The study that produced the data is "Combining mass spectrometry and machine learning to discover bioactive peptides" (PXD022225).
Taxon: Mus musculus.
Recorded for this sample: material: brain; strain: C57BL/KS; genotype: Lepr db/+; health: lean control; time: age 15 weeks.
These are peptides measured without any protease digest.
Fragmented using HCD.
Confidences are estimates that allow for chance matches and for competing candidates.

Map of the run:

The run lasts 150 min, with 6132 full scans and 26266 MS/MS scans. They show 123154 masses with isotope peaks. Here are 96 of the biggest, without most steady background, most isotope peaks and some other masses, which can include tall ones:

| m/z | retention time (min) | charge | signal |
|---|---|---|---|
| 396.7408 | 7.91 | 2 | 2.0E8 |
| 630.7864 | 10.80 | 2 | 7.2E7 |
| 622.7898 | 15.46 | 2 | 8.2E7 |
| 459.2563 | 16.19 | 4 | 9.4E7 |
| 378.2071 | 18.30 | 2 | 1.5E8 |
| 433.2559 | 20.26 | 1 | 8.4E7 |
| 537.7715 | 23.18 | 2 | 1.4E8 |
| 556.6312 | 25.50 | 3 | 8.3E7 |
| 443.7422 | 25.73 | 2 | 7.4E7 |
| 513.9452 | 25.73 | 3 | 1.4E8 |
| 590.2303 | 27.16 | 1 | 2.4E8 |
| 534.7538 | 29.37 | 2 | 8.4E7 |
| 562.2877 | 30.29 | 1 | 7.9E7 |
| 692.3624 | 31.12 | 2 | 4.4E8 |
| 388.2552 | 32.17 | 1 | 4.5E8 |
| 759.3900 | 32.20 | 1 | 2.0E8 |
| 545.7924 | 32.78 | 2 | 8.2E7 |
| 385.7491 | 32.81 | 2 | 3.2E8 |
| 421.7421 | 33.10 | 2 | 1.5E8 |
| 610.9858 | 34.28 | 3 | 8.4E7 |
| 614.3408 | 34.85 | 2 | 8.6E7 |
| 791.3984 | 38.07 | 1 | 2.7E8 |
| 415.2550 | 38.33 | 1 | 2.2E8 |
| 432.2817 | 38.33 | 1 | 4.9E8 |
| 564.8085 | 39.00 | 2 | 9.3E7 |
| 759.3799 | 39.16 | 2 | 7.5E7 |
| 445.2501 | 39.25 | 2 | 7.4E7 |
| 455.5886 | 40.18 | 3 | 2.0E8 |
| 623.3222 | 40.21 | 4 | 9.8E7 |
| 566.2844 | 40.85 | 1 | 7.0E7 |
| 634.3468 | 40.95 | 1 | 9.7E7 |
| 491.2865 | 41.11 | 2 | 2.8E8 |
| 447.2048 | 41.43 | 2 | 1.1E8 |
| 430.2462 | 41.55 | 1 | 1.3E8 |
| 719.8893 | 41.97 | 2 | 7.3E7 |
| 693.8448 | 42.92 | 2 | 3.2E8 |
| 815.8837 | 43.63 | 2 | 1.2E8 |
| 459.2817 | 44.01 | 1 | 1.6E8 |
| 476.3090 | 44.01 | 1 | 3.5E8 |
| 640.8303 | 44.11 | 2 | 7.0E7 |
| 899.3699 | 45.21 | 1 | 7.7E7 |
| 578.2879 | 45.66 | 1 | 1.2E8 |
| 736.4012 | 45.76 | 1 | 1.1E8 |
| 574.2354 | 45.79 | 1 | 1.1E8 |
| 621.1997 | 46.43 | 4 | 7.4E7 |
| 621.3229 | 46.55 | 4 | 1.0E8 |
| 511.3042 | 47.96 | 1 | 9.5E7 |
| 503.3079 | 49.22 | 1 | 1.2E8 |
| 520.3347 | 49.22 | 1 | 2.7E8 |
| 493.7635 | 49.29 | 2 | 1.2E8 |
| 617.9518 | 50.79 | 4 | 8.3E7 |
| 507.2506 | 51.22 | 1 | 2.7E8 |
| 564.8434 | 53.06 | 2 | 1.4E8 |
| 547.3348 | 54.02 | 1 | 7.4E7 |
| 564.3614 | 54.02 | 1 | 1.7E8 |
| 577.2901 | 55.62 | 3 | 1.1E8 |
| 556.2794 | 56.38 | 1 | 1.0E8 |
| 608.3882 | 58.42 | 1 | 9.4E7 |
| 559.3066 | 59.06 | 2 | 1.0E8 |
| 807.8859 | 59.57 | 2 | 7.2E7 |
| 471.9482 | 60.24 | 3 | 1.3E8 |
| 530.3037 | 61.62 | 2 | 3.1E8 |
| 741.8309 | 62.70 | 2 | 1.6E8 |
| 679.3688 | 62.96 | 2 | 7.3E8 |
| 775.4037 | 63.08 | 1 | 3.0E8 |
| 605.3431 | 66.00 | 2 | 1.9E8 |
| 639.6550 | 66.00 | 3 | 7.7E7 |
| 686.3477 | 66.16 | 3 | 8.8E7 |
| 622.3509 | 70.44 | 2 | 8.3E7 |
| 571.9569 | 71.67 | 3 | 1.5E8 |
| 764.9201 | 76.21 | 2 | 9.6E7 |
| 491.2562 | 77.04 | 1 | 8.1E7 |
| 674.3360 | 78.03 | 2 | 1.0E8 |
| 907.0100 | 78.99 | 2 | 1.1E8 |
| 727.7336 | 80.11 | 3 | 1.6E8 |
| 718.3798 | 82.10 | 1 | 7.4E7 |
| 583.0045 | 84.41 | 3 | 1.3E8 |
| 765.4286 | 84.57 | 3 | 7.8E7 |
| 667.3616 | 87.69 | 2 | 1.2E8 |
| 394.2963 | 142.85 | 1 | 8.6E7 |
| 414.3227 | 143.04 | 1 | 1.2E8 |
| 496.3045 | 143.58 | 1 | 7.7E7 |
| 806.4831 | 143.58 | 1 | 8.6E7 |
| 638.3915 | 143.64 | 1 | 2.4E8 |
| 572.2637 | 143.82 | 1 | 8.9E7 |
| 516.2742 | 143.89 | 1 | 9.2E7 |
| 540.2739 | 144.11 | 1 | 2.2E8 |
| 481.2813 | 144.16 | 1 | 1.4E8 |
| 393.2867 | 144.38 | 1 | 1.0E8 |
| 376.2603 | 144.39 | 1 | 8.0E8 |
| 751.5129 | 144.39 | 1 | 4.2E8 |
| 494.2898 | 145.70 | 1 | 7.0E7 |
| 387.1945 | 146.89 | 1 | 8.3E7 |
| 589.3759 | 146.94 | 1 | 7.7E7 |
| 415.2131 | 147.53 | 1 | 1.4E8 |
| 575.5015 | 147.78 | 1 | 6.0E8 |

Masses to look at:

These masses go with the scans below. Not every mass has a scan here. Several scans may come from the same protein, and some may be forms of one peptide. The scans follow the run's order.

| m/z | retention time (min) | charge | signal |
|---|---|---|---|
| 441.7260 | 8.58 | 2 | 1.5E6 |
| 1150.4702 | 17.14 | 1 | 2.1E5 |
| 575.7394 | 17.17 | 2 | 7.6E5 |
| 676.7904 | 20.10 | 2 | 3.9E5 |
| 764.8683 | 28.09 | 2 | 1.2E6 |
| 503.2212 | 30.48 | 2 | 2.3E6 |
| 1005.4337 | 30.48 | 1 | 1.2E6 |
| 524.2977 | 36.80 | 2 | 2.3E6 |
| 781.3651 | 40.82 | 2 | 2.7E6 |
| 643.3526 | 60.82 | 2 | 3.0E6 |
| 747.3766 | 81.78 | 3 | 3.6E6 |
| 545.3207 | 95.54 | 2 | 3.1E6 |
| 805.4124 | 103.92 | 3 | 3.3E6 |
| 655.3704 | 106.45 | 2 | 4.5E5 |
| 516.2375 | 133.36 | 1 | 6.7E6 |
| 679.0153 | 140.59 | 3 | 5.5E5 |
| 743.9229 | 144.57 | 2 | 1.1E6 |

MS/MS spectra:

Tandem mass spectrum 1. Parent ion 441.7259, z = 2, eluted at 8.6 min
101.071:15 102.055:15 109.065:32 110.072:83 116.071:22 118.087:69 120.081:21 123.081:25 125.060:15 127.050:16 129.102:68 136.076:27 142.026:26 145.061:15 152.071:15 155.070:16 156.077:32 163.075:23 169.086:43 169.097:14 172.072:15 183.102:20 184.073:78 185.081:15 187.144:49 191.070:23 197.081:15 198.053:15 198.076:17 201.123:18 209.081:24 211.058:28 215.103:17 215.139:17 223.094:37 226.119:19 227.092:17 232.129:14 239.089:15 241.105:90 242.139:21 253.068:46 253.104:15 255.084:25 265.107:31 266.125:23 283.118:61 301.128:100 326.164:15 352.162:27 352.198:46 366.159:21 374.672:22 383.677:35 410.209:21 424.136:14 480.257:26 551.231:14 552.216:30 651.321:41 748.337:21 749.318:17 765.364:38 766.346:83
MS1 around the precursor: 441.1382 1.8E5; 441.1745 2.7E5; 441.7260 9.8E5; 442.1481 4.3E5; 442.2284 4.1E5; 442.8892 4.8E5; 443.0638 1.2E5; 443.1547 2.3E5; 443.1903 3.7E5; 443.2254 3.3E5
Proposed peptides:
  TLHQNGNV - confident, 98%
Marked peaks:
  118.087 y1
  232.129 y2
  215.139 b2
  352.198 b3
  480.257 b4
  651.321 b6
  326.164 b6++
  765.364 b7
  215.103 y2-NH3
  748.337 b7-NH3
  374.672 b7-NH3++
  187.144 a2
  101.071 imm Q
  110.072 imm H

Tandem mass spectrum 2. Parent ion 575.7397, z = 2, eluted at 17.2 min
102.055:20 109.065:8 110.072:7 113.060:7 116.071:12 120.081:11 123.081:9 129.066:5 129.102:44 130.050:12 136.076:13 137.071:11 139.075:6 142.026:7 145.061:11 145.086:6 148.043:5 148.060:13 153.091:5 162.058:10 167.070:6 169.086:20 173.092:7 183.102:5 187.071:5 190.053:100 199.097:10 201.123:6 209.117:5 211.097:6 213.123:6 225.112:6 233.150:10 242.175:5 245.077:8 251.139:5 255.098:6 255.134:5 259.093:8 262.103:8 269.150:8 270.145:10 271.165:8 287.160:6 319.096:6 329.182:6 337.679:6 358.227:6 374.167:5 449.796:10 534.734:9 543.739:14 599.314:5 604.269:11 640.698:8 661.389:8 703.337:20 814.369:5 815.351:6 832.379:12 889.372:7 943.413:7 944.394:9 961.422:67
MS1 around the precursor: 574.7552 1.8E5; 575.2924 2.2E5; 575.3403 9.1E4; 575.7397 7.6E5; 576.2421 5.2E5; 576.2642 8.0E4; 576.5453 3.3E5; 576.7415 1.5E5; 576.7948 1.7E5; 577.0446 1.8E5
Proposed peptides:
  (+42.01)-M(+15.99)EEVRGENE - confident, 99%
Marked peaks:
  148.060 y1
  262.103 y2
  604.269 y5
  703.337 y6
  832.379 y7
  961.422 y8
  190.053 b1
  319.096 b2
  889.372 b7
  130.050 y1-H2O
  245.077 y2-NH3
  814.369 y7-H2O
  815.351 y7-NH3
  943.413 y8-H2O
  944.394 y8-NH3
  255.098 b2-CH4SO
  162.058 a1
  543.739 parent-CH4SO++
  187.071 internal-GE
  259.093 internal-EE
  102.055 imm E

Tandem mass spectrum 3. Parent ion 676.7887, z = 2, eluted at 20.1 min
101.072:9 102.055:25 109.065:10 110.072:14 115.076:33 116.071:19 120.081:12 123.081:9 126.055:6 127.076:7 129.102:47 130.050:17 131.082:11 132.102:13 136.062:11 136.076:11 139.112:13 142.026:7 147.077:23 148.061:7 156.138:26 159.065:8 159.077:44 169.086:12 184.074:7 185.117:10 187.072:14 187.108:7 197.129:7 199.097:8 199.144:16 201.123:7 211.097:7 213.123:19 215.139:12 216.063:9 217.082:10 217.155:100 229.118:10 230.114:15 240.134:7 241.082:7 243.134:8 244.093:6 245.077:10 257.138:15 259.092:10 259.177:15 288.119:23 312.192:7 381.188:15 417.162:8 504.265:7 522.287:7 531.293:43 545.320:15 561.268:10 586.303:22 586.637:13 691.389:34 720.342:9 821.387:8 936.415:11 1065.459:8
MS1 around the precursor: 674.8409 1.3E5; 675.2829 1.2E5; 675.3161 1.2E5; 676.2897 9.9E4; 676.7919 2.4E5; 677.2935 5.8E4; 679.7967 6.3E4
Proposed peptides:
  TGEEDTSEKDEL - confident, 99%
Marked peaks:
  132.102 y1
  504.265 y4
  720.342 y6
  821.387 y7
  936.415 y8
  1065.459 y9
  159.077 b2
  288.119 b3
  417.162 b4
  243.134 y2-H2O
  131.082 a2
  102.055 imm E

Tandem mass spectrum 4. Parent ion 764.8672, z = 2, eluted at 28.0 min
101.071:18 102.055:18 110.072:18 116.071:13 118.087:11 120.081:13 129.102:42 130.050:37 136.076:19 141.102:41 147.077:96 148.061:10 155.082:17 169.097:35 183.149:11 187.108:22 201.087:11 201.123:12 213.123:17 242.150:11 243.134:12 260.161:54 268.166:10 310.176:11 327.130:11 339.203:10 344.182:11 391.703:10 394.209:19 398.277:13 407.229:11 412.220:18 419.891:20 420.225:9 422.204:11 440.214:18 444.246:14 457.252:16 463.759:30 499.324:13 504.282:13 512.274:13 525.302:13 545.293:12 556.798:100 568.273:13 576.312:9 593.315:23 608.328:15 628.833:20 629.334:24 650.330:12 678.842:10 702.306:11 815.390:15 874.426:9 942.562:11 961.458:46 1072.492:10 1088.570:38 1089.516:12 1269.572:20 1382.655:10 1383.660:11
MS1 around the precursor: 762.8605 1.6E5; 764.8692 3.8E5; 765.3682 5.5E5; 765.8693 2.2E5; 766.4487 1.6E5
Proposed peptides:
  GDGPLQSNDKEQLQ - confident, 99%
Marked peaks:
  147.077 y1
  260.161 y2
  874.426 y7
  961.458 y8
  1089.516 y9
  650.330 y11++
  678.842 y12++
  327.130 b4
  440.214 b5
  568.273 b6
  1269.572 b12
  1382.655 b13
  130.050 y1-NH3
  242.150 y2-H2O
  243.134 y2-NH3
  1072.492 y9-NH3
  422.204 b5-H2O
  412.220 a5
  268.166 internal-GPL
  339.203 internal-PLQ
  101.071 imm Q
  102.055 imm E
  1383.660 b13 iso1

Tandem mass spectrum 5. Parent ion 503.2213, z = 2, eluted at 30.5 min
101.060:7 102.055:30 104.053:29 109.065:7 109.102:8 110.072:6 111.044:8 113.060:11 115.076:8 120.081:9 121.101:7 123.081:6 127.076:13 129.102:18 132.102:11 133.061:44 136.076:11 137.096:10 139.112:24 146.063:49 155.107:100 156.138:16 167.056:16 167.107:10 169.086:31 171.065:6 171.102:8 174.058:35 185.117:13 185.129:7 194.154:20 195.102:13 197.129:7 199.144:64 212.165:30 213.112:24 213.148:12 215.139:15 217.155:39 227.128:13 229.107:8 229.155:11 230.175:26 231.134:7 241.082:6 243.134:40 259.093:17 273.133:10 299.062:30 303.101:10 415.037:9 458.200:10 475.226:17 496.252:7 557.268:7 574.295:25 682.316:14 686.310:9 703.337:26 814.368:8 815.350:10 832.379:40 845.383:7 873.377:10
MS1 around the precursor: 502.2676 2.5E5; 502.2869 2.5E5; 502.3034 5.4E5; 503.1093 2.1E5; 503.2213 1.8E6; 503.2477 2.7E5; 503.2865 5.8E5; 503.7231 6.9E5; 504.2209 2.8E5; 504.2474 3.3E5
Proposed peptides:
  (+42.01)-MEEVRGEN - confident, 99%
Marked peaks:
  133.061 y1
  475.226 y4
  574.295 y5
  703.337 y6
  832.379 y7
  174.058 b1
  303.101 b2
  873.377 b7
  458.200 y4-NH3
  557.268 y5-NH3
  686.310 y6-NH3
  814.368 y7-H2O
  815.350 y7-NH3
  146.063 a1
  845.383 a7
  102.055 imm E
  104.053 imm M

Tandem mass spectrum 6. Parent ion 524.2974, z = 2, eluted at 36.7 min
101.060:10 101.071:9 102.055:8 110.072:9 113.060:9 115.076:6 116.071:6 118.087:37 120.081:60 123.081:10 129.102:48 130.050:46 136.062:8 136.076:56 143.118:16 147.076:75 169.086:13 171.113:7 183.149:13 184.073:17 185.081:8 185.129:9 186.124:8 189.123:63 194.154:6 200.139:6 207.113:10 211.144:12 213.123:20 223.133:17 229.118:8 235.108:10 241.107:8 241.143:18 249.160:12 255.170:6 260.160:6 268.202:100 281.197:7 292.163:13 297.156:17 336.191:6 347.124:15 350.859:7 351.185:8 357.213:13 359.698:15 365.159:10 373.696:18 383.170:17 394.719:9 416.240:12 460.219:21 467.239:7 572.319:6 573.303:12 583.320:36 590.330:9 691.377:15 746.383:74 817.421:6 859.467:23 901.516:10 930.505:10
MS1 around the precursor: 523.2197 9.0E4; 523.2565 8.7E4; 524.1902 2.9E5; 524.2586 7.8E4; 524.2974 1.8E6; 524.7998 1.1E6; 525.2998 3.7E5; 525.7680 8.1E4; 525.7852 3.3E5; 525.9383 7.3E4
Proposed peptides:
  LPGPAPGTPAGL - fairly confident, 90%
  TGKPAQYIAV - doubtful, 5%
Different peptides fit this precursor.
Marked peaks for the leading candidate:
  189.123 y2
  260.160 y3
  357.213 y4
  211.144 b2
  590.330 b7
  691.377 b8
  859.467 b10
  171.113 y2-H2O
  572.319 b7-H2O
  183.149 a2

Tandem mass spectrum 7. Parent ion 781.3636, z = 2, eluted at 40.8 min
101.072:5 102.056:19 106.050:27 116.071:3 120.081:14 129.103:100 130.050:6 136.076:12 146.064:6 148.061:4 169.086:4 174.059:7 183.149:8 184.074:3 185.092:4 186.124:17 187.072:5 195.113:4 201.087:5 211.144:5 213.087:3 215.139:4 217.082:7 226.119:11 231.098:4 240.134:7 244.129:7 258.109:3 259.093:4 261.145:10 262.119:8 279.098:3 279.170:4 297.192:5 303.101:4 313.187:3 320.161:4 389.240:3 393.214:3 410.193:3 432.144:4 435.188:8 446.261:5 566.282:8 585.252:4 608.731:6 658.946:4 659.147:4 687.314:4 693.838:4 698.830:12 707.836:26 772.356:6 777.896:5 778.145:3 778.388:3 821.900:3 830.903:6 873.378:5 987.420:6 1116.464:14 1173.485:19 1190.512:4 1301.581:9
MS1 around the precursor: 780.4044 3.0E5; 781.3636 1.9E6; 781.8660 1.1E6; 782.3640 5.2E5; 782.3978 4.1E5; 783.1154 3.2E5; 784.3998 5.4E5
Relative to scan 5, this peptide measures about 556.28 Da heavier. The peaks in common include that scan's b1, b2 and b7.
Proposed peptides:
  (+42.01)-MEEVRGENEGKLE - confident, 99%
Marked peaks:
  148.061 y1
  261.145 y2
  389.240 y3
  446.261 y4
  174.059 b1
  303.101 b2
  432.144 b3
  687.314 b5
  873.378 b7
  987.420 b8
  1116.464 b9
  1173.485 b10
  1301.581 b11
  707.836 b12++
  130.050 y1-H2O
  698.830 b12-H2O++
  146.064 a1
  772.356 parent-H2O++
  102.056 imm E

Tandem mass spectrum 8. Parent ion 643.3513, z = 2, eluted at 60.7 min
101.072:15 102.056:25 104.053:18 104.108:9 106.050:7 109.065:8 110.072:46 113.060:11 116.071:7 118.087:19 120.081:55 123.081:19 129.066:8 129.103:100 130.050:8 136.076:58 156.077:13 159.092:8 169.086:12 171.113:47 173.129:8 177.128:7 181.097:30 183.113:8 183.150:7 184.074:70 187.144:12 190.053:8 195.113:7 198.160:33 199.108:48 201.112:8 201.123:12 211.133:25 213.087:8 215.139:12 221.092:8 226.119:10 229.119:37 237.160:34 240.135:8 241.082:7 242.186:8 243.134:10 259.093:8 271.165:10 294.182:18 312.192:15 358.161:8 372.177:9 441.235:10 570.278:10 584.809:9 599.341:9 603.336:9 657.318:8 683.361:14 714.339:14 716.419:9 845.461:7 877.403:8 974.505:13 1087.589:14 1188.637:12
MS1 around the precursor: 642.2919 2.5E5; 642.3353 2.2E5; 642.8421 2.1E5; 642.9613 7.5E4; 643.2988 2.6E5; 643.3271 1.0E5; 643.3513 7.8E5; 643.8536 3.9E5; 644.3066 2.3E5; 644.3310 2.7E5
Proposed peptides:
  PTLEELKVEEV - confident, 99%
Marked peaks:
  118.087 y1
  603.336 y5
  716.419 y6
  845.461 y7
  974.505 y8
  1087.589 y9
  1188.637 y10
  199.108 b2
  312.192 b3
  441.235 b4
  570.278 b5
  683.361 b6
  584.809 b10++
  229.119 y2-H2O
  358.161 y3-H2O
  181.097 b2-H2O
  294.182 b3-H2O
  171.113 a2
  372.177 internal-LEE
  102.056 imm E

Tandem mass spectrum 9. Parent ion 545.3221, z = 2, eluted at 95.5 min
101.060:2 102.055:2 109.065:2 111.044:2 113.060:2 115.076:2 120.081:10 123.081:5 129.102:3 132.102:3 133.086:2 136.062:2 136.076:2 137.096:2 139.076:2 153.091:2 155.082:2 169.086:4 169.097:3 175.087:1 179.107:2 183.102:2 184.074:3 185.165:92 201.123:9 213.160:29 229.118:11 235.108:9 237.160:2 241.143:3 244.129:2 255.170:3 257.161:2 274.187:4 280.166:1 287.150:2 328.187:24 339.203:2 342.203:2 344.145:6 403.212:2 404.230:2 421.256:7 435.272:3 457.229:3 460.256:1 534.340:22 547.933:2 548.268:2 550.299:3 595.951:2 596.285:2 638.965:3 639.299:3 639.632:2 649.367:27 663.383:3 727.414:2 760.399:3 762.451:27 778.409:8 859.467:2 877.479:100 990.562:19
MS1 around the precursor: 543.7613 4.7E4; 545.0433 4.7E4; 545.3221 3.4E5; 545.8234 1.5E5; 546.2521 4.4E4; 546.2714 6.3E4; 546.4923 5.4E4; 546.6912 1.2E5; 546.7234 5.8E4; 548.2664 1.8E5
Proposed peptides:
  VLDLDLFRV - confident, 99%
Marked peaks:
  274.187 y2
  421.256 y3
  534.340 y4
  649.367 y5
  762.451 y6
  877.479 y7
  990.562 y8
  213.160 b2
  328.187 b3
  257.161 y2-NH3
  404.230 y3-NH3
  859.467 y7-H2O
  185.165 a2
  201.123 internal-LD-CO
  229.118 internal-LD
  342.203 internal-LDL
  344.145 internal-DLD
  457.229 internal-LDLD
  120.081 imm F

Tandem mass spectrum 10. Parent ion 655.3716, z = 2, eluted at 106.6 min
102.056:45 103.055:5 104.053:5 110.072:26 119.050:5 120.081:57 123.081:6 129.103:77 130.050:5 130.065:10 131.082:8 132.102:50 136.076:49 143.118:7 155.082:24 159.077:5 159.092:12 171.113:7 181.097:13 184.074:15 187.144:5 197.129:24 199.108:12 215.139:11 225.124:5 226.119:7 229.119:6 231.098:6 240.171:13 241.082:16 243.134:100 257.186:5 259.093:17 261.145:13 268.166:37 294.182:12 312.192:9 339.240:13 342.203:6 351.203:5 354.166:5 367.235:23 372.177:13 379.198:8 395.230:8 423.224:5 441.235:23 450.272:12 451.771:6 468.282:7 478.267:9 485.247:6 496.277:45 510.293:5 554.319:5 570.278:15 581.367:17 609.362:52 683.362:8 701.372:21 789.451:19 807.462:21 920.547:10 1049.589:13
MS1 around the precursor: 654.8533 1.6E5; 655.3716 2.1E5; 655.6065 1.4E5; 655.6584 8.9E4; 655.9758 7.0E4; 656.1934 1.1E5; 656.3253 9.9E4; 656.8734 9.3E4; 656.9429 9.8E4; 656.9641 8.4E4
Proposed peptides:
  PGIVELPTLEEL - confident, 99%
Marked peaks:
  132.102 y1
  261.145 y2
  701.372 y6
  155.082 b2
  268.166 b3
  367.235 b4
  496.277 b5
  609.362 b6
  807.462 b8
  920.547 b9
  1049.589 b10
  243.134 y2-H2O
  372.177 y3-H2O
  683.362 y6-H2O
  478.267 b5-H2O
  789.451 b8-H2O
  240.171 a3
  339.240 a4
  468.282 a5
  581.367 a6
  143.118 internal-GI-CO
  171.113 internal-GI
  181.097 internal-PT-H2O
  187.144 internal-TL-CO
  197.129 internal-TL-H2O
  199.108 internal-PT
  215.139 internal-TL
  229.119 internal-VE
  231.098 internal-EE-CO
  241.082 internal-EE-H2O
  259.093 internal-EE
  294.182 internal-LPT-H2O
  312.192 internal-LPT
  342.203 internal-IVE
  441.235 internal-ELPT
  570.278 internal-PTLEE
  102.056 imm E

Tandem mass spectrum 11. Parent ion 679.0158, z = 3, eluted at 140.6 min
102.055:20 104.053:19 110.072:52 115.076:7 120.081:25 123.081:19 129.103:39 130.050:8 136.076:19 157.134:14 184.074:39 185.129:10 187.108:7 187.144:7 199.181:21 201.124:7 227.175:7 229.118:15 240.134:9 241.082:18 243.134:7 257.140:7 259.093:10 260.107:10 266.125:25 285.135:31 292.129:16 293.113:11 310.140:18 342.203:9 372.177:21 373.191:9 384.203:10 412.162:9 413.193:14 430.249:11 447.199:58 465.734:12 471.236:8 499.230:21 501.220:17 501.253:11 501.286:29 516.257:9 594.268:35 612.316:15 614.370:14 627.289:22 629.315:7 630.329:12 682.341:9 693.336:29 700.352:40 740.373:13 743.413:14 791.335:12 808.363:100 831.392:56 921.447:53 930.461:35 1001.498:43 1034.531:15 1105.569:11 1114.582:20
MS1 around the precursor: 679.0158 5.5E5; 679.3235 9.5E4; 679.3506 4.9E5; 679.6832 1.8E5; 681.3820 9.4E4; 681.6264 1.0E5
Proposed peptides:
  (+42.01)-SELEKAMVALIDVFHQY - confident, 99%
Marked peaks:
  310.140 y2
  447.199 y3
  594.268 y4
  693.336 y5
  808.363 y6
  921.447 y7
  1034.531 y8
  1105.569 y9
  130.050 b1
  259.093 b2
  372.177 b3
  501.220 b4
  629.315 b5
  700.352 b6
  831.392 b7
  930.461 b8
  465.734 b8++
  1001.498 b9
  501.253 b9++
  1114.582 b10
  292.129 y2-H2O
  293.113 y2-NH3
  791.335 y6-NH3
  241.082 b2-H2O
  682.341 b6-H2O
  102.055 a1
  157.134 internal-AL-CO
  185.129 internal-AL
  199.181 internal-LI-CO
  201.124 internal-ID-CO
  227.175 internal-LI
  229.118 internal-ID
  243.134 internal-EL
  257.140 internal-FH-CO
  266.125 internal-HQ
  285.135 internal-FH
  342.203 internal-LID
  373.191 internal-AMVA
  384.203 internal-VFH
  413.193 internal-FHQ
  430.249 internal-KAMV
  499.230 internal-DVFH
  104.053 imm M
  110.072 imm H
  120.081 imm F
  136.076 imm Y

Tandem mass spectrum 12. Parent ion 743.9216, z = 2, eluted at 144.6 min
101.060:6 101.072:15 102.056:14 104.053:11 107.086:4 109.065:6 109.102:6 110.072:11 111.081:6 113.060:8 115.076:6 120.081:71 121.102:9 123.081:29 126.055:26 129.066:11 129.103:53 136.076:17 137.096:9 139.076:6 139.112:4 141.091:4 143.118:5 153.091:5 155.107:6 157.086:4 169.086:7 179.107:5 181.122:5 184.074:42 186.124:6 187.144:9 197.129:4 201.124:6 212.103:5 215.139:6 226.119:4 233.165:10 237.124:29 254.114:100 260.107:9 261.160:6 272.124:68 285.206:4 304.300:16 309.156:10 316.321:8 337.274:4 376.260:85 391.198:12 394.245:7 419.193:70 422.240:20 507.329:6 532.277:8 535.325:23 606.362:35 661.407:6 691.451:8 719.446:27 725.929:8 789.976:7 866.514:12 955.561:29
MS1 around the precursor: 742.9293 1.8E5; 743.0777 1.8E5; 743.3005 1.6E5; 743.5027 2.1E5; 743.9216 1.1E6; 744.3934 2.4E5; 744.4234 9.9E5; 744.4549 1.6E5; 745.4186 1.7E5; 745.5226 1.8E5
Proposed peptides:
  (+42.01)-TQFLPPNLLALFA - leaning, 65%
Marked peaks:
  237.124 y2
  955.561 y9
  272.124 b2
  419.193 b3
  532.277 b4
  254.114 b2-H2O
  391.198 a3
  309.156 internal-PPN
  422.240 internal-LPPN
  535.325 internal-PPNLL
  606.362 internal-PPNLLA
  101.072 imm Q
  120.081 imm F

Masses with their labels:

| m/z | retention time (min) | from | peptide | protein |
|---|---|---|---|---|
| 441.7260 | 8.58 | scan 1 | TLHQNGNV | Pnoc |
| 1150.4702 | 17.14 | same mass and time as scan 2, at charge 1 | (+42.01)-M(+15.99)EEVRGENE | Tceal3 |
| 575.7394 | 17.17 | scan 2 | (+42.01)-M(+15.99)EEVRGENE | Tceal3 |
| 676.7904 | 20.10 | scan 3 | TGEEDTSEKDEL | Hspa5 |
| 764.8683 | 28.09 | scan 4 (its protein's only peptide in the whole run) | GDGPLQSNDKEQLQ | Rph3a (rests on one peptide) |
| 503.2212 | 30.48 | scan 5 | (+42.01)-MEEVRGEN | Tceal3 |
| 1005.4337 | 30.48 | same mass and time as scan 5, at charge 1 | (+42.01)-MEEVRGEN | Tceal3 |
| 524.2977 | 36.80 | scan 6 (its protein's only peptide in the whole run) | LPGPAPGTPAGL | Taf4 (rests on one peptide) |
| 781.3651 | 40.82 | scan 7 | (+42.01)-MEEVRGENEGKLE | Tceal3 |
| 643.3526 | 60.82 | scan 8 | PTLEELKVEEV | Ndufa8 |
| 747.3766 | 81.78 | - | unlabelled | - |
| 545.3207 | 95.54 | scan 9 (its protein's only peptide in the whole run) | VLDLDLFRV | Sars1 (rests on one peptide) |
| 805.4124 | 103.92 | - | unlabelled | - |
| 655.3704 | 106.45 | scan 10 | PGIVELPTLEEL | Ndufa8 |
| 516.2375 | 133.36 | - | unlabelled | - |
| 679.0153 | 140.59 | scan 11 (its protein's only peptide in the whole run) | (+42.01)-SELEKAMVALIDVFHQY | S100b (rests on one peptide) |
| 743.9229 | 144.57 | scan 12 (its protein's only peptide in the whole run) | (+42.01)-TQFLPPNLLALFA (uncertain) | Snrnp70, if the peptide is right (rests on one peptide) |

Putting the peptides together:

- Scans 2, 5 and 7: 3 peptides of Transcription elongation factor A protein-like 3 (Tceal3, Q8R0A5). These scans cover residues 1-13 of its 200 residues.
- Scans 8 and 10: 2 peptides of NADH dehydrogenase [ubiquinone] 1 alpha subcomplex subunit 8 (Ndufa8, Q9DCJ5). These scans cover residues 2-18 of its 172 residues.